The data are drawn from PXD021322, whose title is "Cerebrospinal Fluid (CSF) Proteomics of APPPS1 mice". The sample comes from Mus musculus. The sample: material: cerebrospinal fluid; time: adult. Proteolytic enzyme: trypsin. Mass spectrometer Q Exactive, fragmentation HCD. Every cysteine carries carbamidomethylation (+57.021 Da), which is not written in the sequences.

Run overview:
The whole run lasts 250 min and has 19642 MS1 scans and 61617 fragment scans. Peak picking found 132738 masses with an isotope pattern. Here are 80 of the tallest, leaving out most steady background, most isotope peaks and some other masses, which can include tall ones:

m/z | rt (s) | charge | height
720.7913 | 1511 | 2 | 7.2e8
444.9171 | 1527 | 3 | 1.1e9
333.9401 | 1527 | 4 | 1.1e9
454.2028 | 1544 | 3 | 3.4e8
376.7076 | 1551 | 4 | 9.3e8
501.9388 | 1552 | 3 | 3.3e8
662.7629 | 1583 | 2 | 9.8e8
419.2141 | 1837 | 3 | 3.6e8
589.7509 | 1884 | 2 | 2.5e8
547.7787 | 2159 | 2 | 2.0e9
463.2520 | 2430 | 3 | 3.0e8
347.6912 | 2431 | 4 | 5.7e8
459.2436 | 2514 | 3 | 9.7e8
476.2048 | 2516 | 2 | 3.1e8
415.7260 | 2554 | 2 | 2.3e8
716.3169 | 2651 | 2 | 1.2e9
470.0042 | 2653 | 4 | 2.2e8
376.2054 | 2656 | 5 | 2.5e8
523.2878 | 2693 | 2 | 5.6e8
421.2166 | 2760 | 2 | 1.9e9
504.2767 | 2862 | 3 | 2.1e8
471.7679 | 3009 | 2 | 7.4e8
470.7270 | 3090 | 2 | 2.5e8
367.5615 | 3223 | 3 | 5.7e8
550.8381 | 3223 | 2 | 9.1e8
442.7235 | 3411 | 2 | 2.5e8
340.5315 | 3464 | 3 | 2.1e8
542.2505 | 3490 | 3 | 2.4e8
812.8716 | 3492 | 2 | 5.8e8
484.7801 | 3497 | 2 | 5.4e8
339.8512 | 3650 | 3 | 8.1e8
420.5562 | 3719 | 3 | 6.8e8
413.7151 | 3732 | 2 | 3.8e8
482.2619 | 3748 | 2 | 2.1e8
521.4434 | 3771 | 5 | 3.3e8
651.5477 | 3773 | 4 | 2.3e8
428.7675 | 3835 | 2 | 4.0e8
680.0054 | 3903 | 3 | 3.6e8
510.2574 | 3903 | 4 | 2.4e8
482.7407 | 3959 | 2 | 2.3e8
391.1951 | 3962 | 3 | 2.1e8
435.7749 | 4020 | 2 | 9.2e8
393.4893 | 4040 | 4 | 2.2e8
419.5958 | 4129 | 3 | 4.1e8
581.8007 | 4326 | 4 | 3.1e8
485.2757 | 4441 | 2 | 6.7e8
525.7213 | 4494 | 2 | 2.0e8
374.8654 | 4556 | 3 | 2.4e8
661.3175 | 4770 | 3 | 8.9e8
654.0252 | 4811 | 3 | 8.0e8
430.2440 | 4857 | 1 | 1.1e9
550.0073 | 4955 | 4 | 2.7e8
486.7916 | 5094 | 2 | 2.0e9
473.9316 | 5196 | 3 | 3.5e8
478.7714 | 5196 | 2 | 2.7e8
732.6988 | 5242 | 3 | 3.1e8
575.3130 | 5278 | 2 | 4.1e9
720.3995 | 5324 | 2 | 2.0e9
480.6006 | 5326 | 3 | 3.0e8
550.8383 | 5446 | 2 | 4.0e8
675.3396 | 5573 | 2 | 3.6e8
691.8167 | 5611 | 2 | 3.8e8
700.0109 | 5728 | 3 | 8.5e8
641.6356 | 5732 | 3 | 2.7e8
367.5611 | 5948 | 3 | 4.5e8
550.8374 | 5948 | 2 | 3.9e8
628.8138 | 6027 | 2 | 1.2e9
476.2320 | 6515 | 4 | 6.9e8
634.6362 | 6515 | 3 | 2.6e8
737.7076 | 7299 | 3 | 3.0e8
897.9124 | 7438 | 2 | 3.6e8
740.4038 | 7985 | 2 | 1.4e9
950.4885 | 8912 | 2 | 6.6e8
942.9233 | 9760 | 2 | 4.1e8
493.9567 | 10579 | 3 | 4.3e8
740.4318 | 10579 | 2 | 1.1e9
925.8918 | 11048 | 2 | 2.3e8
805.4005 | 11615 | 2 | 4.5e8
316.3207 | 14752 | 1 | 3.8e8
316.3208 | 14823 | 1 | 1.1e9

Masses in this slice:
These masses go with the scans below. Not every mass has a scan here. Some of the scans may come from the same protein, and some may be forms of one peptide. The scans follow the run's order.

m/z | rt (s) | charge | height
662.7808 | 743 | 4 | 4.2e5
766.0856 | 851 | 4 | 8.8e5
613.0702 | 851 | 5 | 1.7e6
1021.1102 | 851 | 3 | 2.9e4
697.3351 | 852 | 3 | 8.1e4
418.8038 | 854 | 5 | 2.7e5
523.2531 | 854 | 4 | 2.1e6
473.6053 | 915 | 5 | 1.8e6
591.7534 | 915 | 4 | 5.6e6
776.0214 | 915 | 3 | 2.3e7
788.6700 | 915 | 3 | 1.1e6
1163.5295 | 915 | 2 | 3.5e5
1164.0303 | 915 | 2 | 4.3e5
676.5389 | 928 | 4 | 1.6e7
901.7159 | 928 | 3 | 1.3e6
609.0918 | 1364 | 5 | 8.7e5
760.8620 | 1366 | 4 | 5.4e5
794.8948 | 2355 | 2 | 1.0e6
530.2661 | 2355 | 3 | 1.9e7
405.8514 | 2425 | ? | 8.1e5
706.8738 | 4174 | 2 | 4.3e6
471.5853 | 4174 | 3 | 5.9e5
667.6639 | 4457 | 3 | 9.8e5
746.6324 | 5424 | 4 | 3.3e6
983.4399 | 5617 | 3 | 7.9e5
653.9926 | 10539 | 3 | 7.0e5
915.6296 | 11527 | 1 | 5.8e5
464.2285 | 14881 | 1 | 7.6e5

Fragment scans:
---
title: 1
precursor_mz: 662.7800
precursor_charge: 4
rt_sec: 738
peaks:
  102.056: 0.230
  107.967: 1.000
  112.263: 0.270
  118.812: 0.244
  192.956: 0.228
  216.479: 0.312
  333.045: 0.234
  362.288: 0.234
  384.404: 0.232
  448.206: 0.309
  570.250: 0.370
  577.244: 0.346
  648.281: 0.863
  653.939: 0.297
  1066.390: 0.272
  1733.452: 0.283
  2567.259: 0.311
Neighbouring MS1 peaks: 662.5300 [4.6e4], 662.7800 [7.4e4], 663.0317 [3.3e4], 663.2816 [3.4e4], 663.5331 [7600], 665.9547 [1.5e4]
Explained peaks: y4 at 448.21; y5 +E at 577.24; y6 +A at 648.28; b10^2 at 570.25; immonium E at 102.06
Best candidate: TEKHQSEQGNQGQESDSEAEGEDK with an M+1 precursor (0.55); anything else (0.45)

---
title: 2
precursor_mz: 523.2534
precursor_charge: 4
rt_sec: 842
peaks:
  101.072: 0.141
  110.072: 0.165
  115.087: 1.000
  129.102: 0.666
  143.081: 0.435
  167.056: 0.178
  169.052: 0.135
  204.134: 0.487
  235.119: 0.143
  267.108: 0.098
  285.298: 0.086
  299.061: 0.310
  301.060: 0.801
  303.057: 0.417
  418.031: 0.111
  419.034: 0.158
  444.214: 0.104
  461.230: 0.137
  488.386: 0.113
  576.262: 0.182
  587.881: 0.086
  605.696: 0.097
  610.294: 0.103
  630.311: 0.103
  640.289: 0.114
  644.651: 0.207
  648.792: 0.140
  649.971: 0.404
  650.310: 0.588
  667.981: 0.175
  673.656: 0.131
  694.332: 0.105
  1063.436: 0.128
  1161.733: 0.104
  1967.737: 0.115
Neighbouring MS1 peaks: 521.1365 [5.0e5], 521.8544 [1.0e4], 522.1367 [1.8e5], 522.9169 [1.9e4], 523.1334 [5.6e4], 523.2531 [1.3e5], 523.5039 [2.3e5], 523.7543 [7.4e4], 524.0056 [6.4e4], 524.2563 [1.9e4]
Explained peaks: y2 +GK at 204.13; y4 +QE at 461.23; y5 +D at 576.26; y11^2 at 648.79; y17^3 at 649.97; y18^3 +A at 673.66; b2 +AA at 143.08; y1-H2O at 129.10; a2 at 115.09; immonium Q at 101.07; immonium H at 110.07; y17^3 iso1 at 650.31
Best candidate: AAGSKEHIPHTEQQDQEGK (0.90)

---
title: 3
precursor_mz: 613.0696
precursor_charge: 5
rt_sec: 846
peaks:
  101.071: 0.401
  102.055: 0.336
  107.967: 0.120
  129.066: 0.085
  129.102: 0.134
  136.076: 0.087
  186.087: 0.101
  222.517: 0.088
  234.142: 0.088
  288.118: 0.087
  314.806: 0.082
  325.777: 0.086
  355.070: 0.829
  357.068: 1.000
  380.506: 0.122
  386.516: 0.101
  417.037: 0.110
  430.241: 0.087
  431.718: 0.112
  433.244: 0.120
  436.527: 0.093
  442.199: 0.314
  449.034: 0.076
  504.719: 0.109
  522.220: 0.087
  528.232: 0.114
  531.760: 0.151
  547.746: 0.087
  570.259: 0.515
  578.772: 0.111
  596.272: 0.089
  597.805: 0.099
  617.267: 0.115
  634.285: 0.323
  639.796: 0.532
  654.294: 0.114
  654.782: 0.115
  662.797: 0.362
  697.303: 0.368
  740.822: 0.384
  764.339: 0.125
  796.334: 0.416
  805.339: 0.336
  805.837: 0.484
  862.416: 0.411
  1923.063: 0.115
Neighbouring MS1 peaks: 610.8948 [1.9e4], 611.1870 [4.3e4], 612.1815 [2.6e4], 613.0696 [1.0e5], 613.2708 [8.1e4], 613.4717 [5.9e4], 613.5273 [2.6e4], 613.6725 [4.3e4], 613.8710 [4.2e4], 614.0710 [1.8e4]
Explained peaks: y2 +SK at 234.14; y5 +AAG at 433.24; y9 at 862.42; y9^2 at 431.72; y11^2 +AE at 531.76; y12^2 +E at 596.27; y13^2 +S at 639.80; y14^2 +D at 697.30; y15^2 +S at 740.82; y16^2 +E at 805.34; b10^2 at 570.26; b10^3 at 380.51; b11^2 +Q at 634.29; b12^2 +G at 662.80; b12^3 at 442.20; y1-H2O at 129.10; y16-H2O^2 at 796.33; b9-NH3^2 at 504.72; b12-NH3^2 at 654.29; int(AG) at 129.07; int(QG) at 186.09; int(SEA) at 288.12; immonium Q at 101.07; immonium E at 102.06; y16^2 iso1 at 805.84
Best candidate: TEKHQSEQGNQGQESDSEAEGEDKAAGSK (0.90)

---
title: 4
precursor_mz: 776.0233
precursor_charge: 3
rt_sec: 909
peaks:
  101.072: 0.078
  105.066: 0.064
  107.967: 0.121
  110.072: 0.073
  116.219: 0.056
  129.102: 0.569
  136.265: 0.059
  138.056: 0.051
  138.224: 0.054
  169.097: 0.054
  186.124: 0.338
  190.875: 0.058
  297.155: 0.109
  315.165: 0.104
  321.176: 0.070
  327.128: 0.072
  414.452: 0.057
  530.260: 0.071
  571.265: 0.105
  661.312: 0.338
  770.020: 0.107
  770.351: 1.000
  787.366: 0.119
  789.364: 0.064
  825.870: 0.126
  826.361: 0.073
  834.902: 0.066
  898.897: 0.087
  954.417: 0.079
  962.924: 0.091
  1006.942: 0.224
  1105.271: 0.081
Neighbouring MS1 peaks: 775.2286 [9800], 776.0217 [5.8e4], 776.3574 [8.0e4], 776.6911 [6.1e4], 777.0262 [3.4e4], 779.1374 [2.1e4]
Explained peaks: y3 +SSK at 321.18; y6 +PNE at 661.31; y7 +Q at 789.36; y10^2 +SHQ at 571.27; y14^2 at 770.35; y16^2 +EQ at 898.90; y17^2 +Q at 962.92; b2 +GK at 186.12; b3 +E at 315.17; b5 +SQ at 530.26; b7 +EQ at 787.37; y1-H2O at 129.10; y15-NH3^2 at 825.87; y17-NH3^2 at 954.42; b2-NH3 at 169.10; b3-H2O at 297.16; parent-H2O^3 at 770.02; immonium Q at 101.07; immonium H at 110.07
Best candidate: GKESQEQPVSDSHQQPNESSK (0.90)

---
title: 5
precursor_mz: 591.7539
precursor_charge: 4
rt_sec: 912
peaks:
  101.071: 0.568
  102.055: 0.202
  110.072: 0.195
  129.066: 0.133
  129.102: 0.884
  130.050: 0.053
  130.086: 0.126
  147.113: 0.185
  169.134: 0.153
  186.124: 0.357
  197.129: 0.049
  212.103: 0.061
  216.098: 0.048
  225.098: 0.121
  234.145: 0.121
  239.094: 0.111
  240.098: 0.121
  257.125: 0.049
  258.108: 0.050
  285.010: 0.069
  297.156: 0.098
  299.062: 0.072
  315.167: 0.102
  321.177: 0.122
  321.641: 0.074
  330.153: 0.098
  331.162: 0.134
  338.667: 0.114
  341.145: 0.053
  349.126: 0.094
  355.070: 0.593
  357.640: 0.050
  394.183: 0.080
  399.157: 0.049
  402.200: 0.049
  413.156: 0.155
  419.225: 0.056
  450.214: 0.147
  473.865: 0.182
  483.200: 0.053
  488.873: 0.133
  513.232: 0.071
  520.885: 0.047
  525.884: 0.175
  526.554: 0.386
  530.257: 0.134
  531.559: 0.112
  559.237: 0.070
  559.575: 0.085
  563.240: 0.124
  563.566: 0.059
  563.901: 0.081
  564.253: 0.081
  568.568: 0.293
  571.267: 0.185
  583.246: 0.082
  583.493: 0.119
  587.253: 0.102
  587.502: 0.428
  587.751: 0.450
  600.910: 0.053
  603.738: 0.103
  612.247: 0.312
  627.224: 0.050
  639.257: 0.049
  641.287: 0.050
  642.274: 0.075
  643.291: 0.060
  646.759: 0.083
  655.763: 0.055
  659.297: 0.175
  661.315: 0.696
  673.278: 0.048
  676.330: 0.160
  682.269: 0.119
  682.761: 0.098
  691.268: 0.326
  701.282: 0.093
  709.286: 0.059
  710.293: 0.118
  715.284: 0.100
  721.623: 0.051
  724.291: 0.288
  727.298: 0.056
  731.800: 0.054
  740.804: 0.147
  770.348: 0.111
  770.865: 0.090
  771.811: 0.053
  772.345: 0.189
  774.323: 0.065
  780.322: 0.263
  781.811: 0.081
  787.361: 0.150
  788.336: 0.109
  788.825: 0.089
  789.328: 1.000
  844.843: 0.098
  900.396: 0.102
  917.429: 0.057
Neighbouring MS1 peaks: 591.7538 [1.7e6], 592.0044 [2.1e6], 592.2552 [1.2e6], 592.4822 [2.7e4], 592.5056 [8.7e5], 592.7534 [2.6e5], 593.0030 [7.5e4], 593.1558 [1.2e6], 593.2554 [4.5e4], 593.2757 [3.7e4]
Relative to scan 4, the neutral mass is about 37.94 Da heavier. Recurring here: that scan's b2, b3, b5, b7, y3, y6 and y10^2. Moved by the same mass, divided by the ion's charge: scan 4's y14^2 to 789.33.
Explained peaks: y1 +K at 147.11; y2 +S at 234.15; y3 +S at 321.18; y4 +E at 450.21; y6 +PN at 661.32; y6^2 at 331.16; y8 +QQ at 917.43; y10^2 +SH at 571.27; y12^2 +SD(ca) at 691.27; y13^2 +V at 740.80; y14^2 +P at 789.33; y14^3 at 526.55; b2 +GK at 186.12; b3 +E at 315.17; b4 +S at 402.20; b5 +Q at 530.26; b6 +E at 659.30; b6^2 at 330.15; b7 +Q at 787.36; b7^2 at 394.18; b11^2 at 612.25; b12^2 +S at 655.76; b13^2 +H at 724.29; b13^3 at 483.20; b14^3 +Q at 525.88; b15^3 +Q at 568.57; y1-H2O at 129.10; y1-NH3 at 130.09; y7-NH3 at 772.35; y8-NH3 at 900.40; y12-H2O^2 at 682.27; y12-NH3^2 at 682.76; y13-H2O^2 at 731.80; y14-H2O^2 at 780.32; y15-NH3^2 at 844.84; b3-H2O at 297.16; b5-NH3 at 513.23; b6-H2O at 641.29; b6-NH3 at 642.27; b6-NH3^2 at 321.64; b11-NH3^2 at 603.74; b12-H2O^2 at 646.76; b13-H2O^2 at 715.28; parent-H2O^4 at 587.25; parent-NH3^4 at 587.50; int(PV-CO) at 169.13; int(PV) at 197.13; int(PN) at 212.10; int(SQ) at 216.10; int(SH) at 225.10; int(QE-H2O) at 240.10; int(QQ) at 257.13; int(QE) at 258.11; int(PNE) at 341.15; immonium Q at 101.07; immonium E at 102.06; immonium H at 110.07; parent-NH3^4 iso1 at 587.75
Best candidate: GKESQEQPVSDSHQQPNESSK, carrying a calcium ion in place of two protons (+37.947 Da) at an undetermined site (0.90)

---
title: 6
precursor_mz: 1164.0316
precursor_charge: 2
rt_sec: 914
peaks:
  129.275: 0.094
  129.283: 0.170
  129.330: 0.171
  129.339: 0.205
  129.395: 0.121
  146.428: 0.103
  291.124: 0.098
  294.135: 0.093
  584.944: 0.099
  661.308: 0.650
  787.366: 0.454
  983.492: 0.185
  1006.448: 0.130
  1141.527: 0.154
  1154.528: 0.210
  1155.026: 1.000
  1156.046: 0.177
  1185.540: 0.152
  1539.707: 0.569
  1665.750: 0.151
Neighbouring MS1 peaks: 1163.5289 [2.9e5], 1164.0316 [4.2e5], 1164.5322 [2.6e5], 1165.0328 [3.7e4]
Explained peaks: y6 at 661.31; y10 at 1141.53; y14 at 1539.71; y18^2 at 1006.45; b7 at 787.37; b9 +PV at 983.49; b11 +SD at 1185.54; b15 at 1665.75; parent-H2O^2 at 1154.53; parent-NH3^2 at 1155.03
Best candidate: GKESQEQPVSDSHQQPNESSK with an M+1 precursor (0.90)

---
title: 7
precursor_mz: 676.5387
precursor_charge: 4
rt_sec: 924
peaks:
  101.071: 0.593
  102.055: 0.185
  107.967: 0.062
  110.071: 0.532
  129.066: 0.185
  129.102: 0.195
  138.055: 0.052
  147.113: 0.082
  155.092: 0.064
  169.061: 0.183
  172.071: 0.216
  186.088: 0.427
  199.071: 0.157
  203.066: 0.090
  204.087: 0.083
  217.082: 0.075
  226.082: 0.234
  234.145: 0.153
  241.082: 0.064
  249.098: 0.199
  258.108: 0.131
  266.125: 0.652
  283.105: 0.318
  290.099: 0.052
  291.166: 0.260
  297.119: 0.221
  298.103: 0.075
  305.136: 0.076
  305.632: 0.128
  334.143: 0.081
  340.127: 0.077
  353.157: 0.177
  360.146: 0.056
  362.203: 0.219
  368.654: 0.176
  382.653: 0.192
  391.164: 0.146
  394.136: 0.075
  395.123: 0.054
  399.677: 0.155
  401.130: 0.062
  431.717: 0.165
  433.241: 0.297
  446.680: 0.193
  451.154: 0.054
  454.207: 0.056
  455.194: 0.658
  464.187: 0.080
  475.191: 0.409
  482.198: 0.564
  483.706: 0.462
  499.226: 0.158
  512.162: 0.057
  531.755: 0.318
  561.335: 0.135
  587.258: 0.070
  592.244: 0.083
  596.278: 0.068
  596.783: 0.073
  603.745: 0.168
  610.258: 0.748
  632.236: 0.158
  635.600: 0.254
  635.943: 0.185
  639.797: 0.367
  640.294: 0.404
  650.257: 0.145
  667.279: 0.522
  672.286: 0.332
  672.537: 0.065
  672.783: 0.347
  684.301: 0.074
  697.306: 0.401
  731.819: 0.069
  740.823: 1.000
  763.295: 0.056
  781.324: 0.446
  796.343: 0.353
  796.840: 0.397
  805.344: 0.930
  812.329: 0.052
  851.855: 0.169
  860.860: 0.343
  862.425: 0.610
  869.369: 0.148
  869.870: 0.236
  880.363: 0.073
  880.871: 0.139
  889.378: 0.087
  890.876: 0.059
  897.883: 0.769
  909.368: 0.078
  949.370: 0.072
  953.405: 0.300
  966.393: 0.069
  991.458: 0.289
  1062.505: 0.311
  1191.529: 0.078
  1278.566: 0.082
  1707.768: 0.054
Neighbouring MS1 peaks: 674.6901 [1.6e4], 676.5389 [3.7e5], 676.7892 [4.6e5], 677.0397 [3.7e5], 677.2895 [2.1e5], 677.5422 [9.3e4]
Relative to scan 3, the neutral mass is about 358.19 Da lighter. The peaks in common include scan 3's y9, y9^2, y11^2, y12^2, y13^2, y14^2, y15^2 and y16^2. Shifted by that mass, divided by the ion's charge: scan 3's b10^2 to 391.16 (b7^2 here), b11^2 to 455.19 (b8^2 here), b12^2 to 483.71 (b9^2 here).
Explained peaks: y1 +K at 147.11; y2 +S at 234.15; y3 +G at 291.17; y4 +A at 362.20; y5 +A at 433.24; y6 +K at 561.34; y9 +GED at 862.43; y9^2 at 431.72; y11 +AE at 1062.51; y11^2 at 531.76; y12^2 +E at 596.28; y13^2 +S at 639.80; y14^2 +D at 697.31; y15^2 +S at 740.82; y16^2 +E at 805.34; y17^2 +Q at 869.37; y18^2 +G at 897.88; b2 +HQ at 266.13; b3 +S at 353.16; b4 +E at 482.20; b5 +Q at 610.26; b5^2 at 305.63; b6 +G at 667.28; b6^2 at 334.14; b7 +N at 781.32; b7^2 at 391.16; b8^2 +Q at 455.19; b9 +G at 966.39; b9^2 at 483.71; y1-H2O at 129.10; y15-H2O^2 at 731.82; y16-H2O^2 at 796.34; y17-NH3^2 at 860.86; y18-NH3^2 at 889.38; y19-NH3^2 at 953.41; b2-NH3 at 249.10; b4-H2O at 464.19; b5-H2O at 592.24; b5-NH3^2 at 297.12; b6-NH3 at 650.26; b7-NH3^2 at 382.65; b8-NH3^2 at 446.68; b9-NH3 at 949.37; b9-NH3^2 at 475.19; b11-NH3^2 at 603.75; a4 at 454.21; parent-NH3^4 at 672.29; int(AG) at 129.07; int(GN) at 172.07; int(QG) at 186.09; int(SE-H2O) at 199.07; int(SD) at 203.07; int(SE) at 217.08; int(EQ) at 258.11; int(SDS) at 290.10; immonium Q at 101.07; immonium E at 102.06; immonium H at 110.07; y12^2 iso1 at 596.78; y13^2 iso1 at 640.29; parent-NH3^4 iso1 at 672.54; y16-H2O^2 iso1 at 796.84; y17^2 iso1 at 869.87
Best candidate: HQSEQGNQGQESDSEAEGEDKAAGSK (0.99)

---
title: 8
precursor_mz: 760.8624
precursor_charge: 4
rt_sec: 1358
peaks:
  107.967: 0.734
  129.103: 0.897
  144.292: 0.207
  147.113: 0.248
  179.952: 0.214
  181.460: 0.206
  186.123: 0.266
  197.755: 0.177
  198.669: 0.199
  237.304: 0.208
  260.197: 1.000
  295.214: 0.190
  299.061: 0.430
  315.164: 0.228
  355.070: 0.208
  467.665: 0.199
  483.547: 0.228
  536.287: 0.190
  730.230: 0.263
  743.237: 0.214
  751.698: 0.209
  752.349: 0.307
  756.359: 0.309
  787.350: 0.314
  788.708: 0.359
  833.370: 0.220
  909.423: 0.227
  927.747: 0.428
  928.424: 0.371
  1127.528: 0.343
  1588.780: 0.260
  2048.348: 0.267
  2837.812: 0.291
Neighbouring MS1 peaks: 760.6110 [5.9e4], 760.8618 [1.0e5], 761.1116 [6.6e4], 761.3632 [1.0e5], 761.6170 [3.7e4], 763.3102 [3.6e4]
Explained peaks: y1 +K at 147.11; y2 +L at 260.20; y20^3 at 751.70; b2 +GK at 186.12; b3 +E at 315.16; b7 at 787.35; b15^2 at 833.37; y1-H2O at 129.10; parent-NH3^4 at 756.36
Best candidate: GKESQEQPVSDSHQQPNESSKQTQDLK with an M+1 precursor (0.40); GKESQEQPVSDSHQQPN(deam)ESSKQTQDLK (0.10); anything else (0.50)
The 1 Da shift has two readings: isotope or deamidation.

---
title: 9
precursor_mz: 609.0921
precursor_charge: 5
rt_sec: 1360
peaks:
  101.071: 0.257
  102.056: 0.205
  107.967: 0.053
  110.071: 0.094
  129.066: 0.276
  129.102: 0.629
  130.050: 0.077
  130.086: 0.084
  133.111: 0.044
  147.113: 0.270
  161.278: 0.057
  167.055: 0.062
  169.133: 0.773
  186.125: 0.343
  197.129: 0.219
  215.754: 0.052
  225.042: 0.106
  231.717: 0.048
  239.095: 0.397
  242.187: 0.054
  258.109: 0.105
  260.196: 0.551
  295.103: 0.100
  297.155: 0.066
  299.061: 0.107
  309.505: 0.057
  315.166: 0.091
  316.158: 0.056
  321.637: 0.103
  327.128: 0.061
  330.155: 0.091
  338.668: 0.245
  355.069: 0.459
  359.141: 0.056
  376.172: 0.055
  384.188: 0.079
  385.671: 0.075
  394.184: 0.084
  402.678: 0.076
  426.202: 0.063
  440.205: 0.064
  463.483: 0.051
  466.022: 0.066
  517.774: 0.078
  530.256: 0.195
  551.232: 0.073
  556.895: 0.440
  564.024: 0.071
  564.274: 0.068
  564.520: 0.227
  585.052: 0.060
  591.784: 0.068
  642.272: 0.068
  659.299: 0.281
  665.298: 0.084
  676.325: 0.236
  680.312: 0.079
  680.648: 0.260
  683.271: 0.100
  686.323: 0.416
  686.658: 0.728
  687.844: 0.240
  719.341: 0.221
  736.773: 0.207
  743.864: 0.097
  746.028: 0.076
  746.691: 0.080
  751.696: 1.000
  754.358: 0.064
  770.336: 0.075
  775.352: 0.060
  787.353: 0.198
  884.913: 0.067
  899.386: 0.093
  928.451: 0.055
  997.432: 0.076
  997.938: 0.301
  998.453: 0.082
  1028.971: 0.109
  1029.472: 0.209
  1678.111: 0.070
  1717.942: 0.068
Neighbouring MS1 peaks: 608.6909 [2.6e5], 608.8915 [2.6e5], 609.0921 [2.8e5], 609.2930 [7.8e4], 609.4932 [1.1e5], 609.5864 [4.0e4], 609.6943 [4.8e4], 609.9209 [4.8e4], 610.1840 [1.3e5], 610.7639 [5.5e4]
Explained peaks: y1 +K at 147.11; y2 +L at 260.20; y9^2 at 517.77; y12^2 +PNE at 687.84; y18^2 at 1028.97; y18^3 at 686.32; y19^3 +V at 719.34; y20^3 +P at 751.70; b2 +GK at 186.13; b3 +E at 315.17; b5 +SQ at 530.26; b6 +E at 659.30; b6^2 at 330.16; b7 +Q at 787.35; b7^2 at 394.18; y1-H2O at 129.10; y1-NH3 at 130.09; y2-H2O at 242.19; b3-H2O at 297.16; b4-H2O at 384.19; b6-NH3 at 642.27; b6-NH3^2 at 321.64; b7-NH3 at 770.34; b7-NH3^2 at 385.67; immonium Q at 101.07; immonium E at 102.06; immonium H at 110.07; y18^3 iso1 at 686.66; y18^2 iso1 at 1029.47
Best candidate: GKESQEQPVSDSHQQPNESSKQTQDLK with an M+2 precursor (0.65); GKESQEQPVSDSHQ(deam)QPNESSKQTQDLK with an M+1 precursor (0.15); GKESQEQPVSDSHQQ(deam)PNESSKQTQDLK with an M+1 precursor (0.10)
The 1 Da shift has two readings: isotope or deamidation.

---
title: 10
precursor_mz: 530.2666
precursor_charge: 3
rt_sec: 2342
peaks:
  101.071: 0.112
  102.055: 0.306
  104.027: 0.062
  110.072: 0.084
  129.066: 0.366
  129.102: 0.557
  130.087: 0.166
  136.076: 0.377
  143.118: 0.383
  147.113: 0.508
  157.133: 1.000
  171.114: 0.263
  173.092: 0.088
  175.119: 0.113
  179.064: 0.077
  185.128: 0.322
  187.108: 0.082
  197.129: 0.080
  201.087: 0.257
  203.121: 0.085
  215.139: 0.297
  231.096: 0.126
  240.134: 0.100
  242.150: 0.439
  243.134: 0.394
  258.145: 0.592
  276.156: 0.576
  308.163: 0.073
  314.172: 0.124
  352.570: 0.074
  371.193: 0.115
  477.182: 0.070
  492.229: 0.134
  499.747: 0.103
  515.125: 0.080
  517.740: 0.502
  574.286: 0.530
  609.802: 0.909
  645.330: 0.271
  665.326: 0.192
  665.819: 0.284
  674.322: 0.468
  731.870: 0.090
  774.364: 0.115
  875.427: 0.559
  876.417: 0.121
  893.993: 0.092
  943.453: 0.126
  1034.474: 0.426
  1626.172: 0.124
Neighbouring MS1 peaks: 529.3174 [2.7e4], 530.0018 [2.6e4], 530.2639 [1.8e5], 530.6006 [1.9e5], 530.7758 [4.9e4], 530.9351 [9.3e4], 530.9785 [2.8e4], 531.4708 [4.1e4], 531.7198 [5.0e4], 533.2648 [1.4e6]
Explained peaks: y1 +K at 147.11; y2 +E at 276.16; y4 +TD at 492.23; y9 at 1034.47; y9^2 at 517.74; y10^2 +I at 574.29; y11^2 +A at 609.80; y12^2 +E at 674.32; b2 +AG at 129.07; b3 +L at 242.15; b4 +E at 371.19; y1-H2O at 129.10; y1-NH3 at 130.09; y2-H2O at 258.15; a2 at 101.07; int(GL-CO) at 143.12; int(AI-CO) at 157.13; int(GL) at 171.11; int(EA-CO) at 173.09; int(AI) at 185.13; int(EA) at 201.09; int(LE-CO) at 215.14; int(LE) at 243.13; int(LEA) at 314.17; immonium E at 102.06
Best candidate: AGLEAIGNQKDTDEK (0.99)

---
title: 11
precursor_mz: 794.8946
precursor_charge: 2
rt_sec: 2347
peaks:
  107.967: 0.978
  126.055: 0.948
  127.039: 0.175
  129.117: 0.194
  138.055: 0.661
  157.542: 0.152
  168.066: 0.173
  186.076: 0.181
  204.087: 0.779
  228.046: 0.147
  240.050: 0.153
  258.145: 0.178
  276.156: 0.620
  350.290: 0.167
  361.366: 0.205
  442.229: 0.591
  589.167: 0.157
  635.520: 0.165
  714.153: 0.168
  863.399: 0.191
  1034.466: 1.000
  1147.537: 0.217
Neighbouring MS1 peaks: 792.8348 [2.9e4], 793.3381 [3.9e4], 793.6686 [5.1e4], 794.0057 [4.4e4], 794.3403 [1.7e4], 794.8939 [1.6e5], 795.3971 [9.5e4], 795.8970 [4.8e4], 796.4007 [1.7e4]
Explained peaks: y2 +EK at 276.16; y7 at 863.40; y9 +GN at 1034.47; y10 +I at 1147.54; b5 at 442.23; y2-H2O at 258.15
Best candidate: AGLEAIGNQKDTDEK (0.90)

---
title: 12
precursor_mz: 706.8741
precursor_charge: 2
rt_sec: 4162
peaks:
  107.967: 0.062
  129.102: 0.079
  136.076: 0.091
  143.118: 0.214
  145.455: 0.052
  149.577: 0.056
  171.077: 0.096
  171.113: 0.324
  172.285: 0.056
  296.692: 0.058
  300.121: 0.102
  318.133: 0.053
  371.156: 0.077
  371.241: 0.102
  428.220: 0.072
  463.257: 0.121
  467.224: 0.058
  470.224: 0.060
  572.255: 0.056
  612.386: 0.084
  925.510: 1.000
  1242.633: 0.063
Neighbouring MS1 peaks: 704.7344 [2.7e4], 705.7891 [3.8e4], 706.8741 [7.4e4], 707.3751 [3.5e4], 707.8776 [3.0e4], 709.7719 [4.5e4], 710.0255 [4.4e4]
Explained peaks: y3 +VPR at 371.24; y6 +AAV at 612.39; y9 +PTD at 925.51; y9^2 at 463.26; y12 +STE at 1242.63; b2 +AV at 171.11; b5-H2O at 470.22; a2 at 143.12
Best candidate: AVSTEPTDAAVVPR (0.90)

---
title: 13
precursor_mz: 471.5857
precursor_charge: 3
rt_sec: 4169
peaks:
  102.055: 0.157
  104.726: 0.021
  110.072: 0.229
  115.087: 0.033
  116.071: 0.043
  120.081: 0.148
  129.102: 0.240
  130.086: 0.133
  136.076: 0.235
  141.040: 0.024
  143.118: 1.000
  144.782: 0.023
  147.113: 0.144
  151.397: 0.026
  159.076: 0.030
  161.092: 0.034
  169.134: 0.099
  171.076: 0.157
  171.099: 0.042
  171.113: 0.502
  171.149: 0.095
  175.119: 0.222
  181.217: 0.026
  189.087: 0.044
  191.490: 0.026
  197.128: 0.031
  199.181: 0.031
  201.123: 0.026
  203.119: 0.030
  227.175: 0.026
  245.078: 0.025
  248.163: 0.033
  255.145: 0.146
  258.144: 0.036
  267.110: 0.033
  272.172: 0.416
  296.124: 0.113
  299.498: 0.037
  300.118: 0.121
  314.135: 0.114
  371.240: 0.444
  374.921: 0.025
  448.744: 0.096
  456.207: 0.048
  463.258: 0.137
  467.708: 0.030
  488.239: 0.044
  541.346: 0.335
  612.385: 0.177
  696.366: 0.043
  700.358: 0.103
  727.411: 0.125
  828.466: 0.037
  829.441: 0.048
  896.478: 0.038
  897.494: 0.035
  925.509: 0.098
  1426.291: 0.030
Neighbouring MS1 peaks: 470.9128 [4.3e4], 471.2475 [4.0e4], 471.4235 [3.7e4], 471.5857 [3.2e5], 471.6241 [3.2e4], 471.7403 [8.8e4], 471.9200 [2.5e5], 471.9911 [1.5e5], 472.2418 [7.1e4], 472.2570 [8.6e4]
The same neutral mass as scan 12, at another charge and at about the same time. Shared peaks include that scan's b2, y3, y6, y9 and y9^2.
Explained peaks: y1 +R at 175.12; y2 +P at 272.17; y3 +V at 371.24; y5 +AV at 541.35; y6 +A at 612.39; y7 +D at 727.41; y8 +T at 828.47; y9 +P at 925.51; y9^2 at 463.26; b2 +AV at 171.11; b3 +S at 258.14; b5 +TE at 488.24; y2-NH3 at 255.15; a2 at 143.12; int(ST-CO) at 161.09; int(VP-CO) at 169.13; int(ST-H2O) at 171.08; int(ST) at 189.09; int(VP) at 197.13; int(PTD-H2O) at 296.12; int(PTD) at 314.14; int(PTDAA) at 456.21; immonium E at 102.06
Best candidate: AVSTEPTDAAVVPR (0.99)

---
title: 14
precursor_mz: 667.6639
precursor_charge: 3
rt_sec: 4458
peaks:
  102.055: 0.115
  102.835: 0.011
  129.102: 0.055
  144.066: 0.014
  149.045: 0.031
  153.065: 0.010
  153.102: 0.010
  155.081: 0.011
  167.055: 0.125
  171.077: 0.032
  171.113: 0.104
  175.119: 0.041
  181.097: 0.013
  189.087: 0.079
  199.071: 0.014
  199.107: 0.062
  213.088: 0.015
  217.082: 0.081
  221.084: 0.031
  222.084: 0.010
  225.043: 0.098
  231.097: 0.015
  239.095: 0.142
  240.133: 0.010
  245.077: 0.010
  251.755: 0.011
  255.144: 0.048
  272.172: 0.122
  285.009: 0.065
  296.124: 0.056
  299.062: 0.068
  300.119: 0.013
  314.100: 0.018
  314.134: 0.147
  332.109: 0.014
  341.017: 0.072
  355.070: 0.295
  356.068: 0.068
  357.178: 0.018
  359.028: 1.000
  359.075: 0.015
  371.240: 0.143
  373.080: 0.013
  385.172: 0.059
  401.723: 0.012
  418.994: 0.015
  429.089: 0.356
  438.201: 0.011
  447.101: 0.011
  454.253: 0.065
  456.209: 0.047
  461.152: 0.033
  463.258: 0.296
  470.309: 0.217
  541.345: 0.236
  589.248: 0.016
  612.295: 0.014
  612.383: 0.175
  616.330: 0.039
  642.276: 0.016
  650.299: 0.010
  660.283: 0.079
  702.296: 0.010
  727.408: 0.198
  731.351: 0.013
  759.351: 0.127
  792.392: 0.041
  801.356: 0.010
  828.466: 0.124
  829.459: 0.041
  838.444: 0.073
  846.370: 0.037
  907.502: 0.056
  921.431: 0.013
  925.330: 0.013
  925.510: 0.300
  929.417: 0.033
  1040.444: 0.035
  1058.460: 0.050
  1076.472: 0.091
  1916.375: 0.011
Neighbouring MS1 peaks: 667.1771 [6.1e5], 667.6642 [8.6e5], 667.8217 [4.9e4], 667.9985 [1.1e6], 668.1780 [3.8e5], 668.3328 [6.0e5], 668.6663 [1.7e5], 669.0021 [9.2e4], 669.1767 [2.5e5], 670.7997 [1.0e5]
Against scan 13, this peptide measures about 588.23 Da heavier. Recurring here: scan 13's y1, y2, y3, y5, y6, y7, y9 and y9^2. Moved by the same mass: scan 13's b2 to 759.35 (b7 here), b5 to 1076.47 (b10 here).
Explained peaks: y1 +R at 175.12; y2 +P at 272.17; y3 +V at 371.24; y4 +V at 470.31; y5 +A at 541.35; y6 +A at 612.38; y7 +D at 727.41; y9 +PT at 925.51; y9^2 at 463.26; b2 +DT at 217.08; b3 +D at 332.11; b4 +E at 461.15; b5 +K at 589.25; b6 +A at 660.28; b7 +V at 759.35; b10 +STE at 1076.47; y2-NH3 at 255.14; y9-H2O at 907.50; y9-H2O^2 at 454.25; b2-H2O at 199.07; b3-H2O at 314.10; b6-H2O at 642.28; b9-H2O at 929.42; b10-H2O at 1058.46; a2 at 189.09; int(AV) at 171.11; int(PT-H2O) at 181.10; int(PT) at 199.11; int(TE-H2O) at 213.09; int(TE) at 231.10; int(DE) at 245.08; int(PTD-H2O) at 296.12; int(PTD) at 314.13; int(DAAV) at 357.18; int(PTDA) at 385.17; int(PTDAA) at 456.21; immonium E at 102.06
Best candidate: DTDEKAVSTEPTDAAVVPR (0.99)

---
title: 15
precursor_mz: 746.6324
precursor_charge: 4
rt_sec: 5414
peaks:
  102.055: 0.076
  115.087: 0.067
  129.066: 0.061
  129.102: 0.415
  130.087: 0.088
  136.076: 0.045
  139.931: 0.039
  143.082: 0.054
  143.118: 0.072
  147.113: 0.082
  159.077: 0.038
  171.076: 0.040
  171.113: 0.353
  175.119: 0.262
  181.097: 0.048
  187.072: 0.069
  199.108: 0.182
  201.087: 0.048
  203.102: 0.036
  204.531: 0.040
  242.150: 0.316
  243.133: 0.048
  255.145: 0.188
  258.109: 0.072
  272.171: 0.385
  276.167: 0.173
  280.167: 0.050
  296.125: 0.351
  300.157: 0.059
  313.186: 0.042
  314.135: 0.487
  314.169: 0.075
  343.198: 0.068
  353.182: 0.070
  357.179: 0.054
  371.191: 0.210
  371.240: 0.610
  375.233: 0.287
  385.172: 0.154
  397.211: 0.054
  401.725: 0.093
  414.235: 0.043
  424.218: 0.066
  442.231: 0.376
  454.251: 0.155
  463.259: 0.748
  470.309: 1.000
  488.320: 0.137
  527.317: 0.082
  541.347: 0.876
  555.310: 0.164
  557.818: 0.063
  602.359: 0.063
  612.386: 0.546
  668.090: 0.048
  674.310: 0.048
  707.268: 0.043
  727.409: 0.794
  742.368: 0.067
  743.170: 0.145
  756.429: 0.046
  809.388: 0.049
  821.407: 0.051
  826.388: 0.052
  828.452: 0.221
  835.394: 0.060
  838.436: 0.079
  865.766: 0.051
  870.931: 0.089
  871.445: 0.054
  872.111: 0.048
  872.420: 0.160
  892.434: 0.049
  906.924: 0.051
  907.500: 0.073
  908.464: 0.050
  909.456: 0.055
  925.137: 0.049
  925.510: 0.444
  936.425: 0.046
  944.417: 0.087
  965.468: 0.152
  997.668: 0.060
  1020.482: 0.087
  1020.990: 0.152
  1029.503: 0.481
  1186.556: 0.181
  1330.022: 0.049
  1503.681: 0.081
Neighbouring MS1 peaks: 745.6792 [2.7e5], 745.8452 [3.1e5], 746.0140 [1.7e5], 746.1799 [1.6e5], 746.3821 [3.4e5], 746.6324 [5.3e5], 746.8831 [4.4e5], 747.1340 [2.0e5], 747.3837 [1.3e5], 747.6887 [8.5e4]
Explained peaks: y1 +R at 175.12; y2 +P at 272.17; y3 +V at 371.24; y4 +V at 470.31; y5 +A at 541.35; y6 +A at 612.39; y7 +D at 727.41; y8 +T at 828.45; y9 +P at 925.51; y9^2 at 463.26; b2 +AG at 129.07; b3 +L at 242.15; b4 +E at 371.19; b5 +A at 442.23; b6 +I at 555.31; b16^2 at 821.41; b20^2 at 1029.50; y2-NH3 at 255.15; y9-H2O at 907.50; y9-H2O^2 at 454.25; b4-H2O at 353.18; b5-H2O at 424.22; b20-NH3^2 at 1020.99; a4 at 343.20; a5 at 414.24; a6 at 527.32; int(AA-CO) at 115.09; int(AA) at 143.08; int(GL-CO) at 143.12; int(DA-CO) at 159.08; int(GL) at 171.11; int(PT-H2O) at 181.10; int(DA) at 187.07; int(PT) at 199.11; int(EA) at 201.09; int(LE) at 243.13; int(DAA) at 258.11; int(PTD-H2O) at 296.13; int(GLE) at 300.16; int(PTD) at 314.14; int(LEA) at 314.17; int(DAAV) at 357.18; int(PTDA) at 385.17; immonium E at 102.06
Best candidate: AGLEAIGNQKDTDEKAVSTEPTDAAVVPR with an M+1 precursor (0.98)

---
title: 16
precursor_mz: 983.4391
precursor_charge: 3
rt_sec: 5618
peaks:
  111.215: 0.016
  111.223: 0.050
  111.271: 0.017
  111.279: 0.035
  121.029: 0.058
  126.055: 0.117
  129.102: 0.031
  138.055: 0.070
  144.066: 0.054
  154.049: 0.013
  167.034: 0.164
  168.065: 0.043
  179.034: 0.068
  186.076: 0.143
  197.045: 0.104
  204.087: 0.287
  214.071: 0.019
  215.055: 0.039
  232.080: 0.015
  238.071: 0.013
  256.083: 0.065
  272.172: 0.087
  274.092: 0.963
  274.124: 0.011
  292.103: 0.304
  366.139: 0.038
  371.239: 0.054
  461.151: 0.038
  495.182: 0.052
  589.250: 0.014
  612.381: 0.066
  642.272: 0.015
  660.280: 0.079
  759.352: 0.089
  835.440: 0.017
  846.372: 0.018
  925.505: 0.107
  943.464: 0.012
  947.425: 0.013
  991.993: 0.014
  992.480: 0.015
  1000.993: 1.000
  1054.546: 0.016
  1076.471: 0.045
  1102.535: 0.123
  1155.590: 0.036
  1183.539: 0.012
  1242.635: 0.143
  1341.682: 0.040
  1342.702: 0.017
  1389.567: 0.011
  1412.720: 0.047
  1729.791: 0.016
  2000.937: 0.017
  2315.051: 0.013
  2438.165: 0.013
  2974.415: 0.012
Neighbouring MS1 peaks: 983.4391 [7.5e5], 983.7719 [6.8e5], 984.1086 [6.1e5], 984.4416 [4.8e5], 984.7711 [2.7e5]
Explained peaks: y2 +PR at 272.17; y3 +V at 371.24; y6 +AAV at 612.38; y9 +PTD at 925.51; y10 +E at 1054.55; y11 +T at 1155.59; y12 +S at 1242.64; y13 +V at 1341.68; y14 +A at 1412.72; y16^2 +EK at 835.44; y18^2 +TD at 943.46; b4 at 461.15; b5 +K at 589.25; b6 +A at 660.28; b7 +V at 759.35; b8 +S at 846.37; b9 +T at 947.43; b10 +E at 1076.47; b17 at 1729.79; b6-H2O at 642.27; HexNAc fragment at 138.06; HexNAc fragment at 144.07; HexNAc-2H2O at 168.07; HexNAc-H2O at 186.08; HexNAc at 204.09; NeuAc-H2O at 274.09; NeuAc at 292.10; HexHexNAc at 366.14; Y0^2 at 1000.99; Y1^2 at 1102.54
Best candidate: DTDEKAVSTEPTDAAVVPR and O-linked sugar of composition HexNAc1Hex1NeuAc2 (+947.323 Da), position not fixed by the fragments (0.90)

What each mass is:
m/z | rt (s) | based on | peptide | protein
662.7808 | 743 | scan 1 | TEKHQSEQGNQGQESDSEAEGEDK with an M+1 precursor (uncertain) | Sparcl1, if the peptide is right
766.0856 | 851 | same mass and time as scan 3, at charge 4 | TEKHQSEQGNQGQESDSEAEGEDKAAGSK | Sparcl1
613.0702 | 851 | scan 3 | TEKHQSEQGNQGQESDSEAEGEDKAAGSK | Sparcl1
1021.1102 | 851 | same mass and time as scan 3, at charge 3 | TEKHQSEQGNQGQESDSEAEGEDKAAGSK | Sparcl1
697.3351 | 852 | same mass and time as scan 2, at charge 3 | AAGSKEHIPHTEQQDQEGK | Sparcl1
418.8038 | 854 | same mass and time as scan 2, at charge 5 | AAGSKEHIPHTEQQDQEGK | Sparcl1
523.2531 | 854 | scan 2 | AAGSKEHIPHTEQQDQEGK | Sparcl1
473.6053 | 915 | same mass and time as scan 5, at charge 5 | GKESQEQPVSDSHQQPNESSK with a calcium ion in place of two protons (+37.947 Da); the site is not settled | Sparcl1
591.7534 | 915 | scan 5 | GKESQEQPVSDSHQQPNESSK and a calcium ion in place of two protons (+37.947 Da), position not fixed by the fragments | Sparcl1
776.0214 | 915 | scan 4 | GKESQEQPVSDSHQQPNESSK | Sparcl1
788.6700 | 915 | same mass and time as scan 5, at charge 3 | GKESQEQPVSDSHQQPNESSK plus a calcium ion in place of two protons (+37.947 Da), site not determined | Sparcl1
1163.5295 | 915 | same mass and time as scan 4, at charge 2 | GKESQEQPVSDSHQQPNESSK | Sparcl1
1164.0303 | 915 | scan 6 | GKESQEQPVSDSHQQPNESSK with an M+1 precursor | Sparcl1
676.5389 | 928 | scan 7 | HQSEQGNQGQESDSEAEGEDKAAGSK | Sparcl1
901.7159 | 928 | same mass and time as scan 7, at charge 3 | HQSEQGNQGQESDSEAEGEDKAAGSK | Sparcl1
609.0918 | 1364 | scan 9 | GKESQEQPVSDSHQQPNESSKQTQDLK with an M+2 precursor (uncertain) | Sparcl1
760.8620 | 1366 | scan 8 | GKESQEQPVSDSHQQPNESSKQTQDLK with an M+1 precursor (only a guess) | Sparcl1, if the peptide is right
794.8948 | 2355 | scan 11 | AGLEAIGNQKDTDEK | Sparcl1
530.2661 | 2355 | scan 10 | AGLEAIGNQKDTDEK | Sparcl1
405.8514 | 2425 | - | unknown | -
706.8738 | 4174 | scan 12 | AVSTEPTDAAVVPR | Sparcl1
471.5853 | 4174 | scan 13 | AVSTEPTDAAVVPR | Sparcl1
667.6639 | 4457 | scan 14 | DTDEKAVSTEPTDAAVVPR | Sparcl1
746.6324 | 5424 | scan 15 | AGLEAIGNQKDTDEKAVSTEPTDAAVVPR with an M+1 precursor | Sparcl1
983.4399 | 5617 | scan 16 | DTDEKAVSTEPTDAAVVPR and O-linked sugar of composition HexNAc1Hex1NeuAc2 (+947.323 Da), position not fixed by the fragments | Sparcl1
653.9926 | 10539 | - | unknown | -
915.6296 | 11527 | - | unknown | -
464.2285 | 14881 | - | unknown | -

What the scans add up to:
- Scans 2, 3, 4, 5, 6, 7, 9, 10, 11, 12, 13, 14, 15 and 16: 9 peptides of SPARC-like protein 1 (Sparcl1, P70663). These scans cover residues 152-178 and 256-327 of its 650 residues. Scans 1 and 8 may belong here too.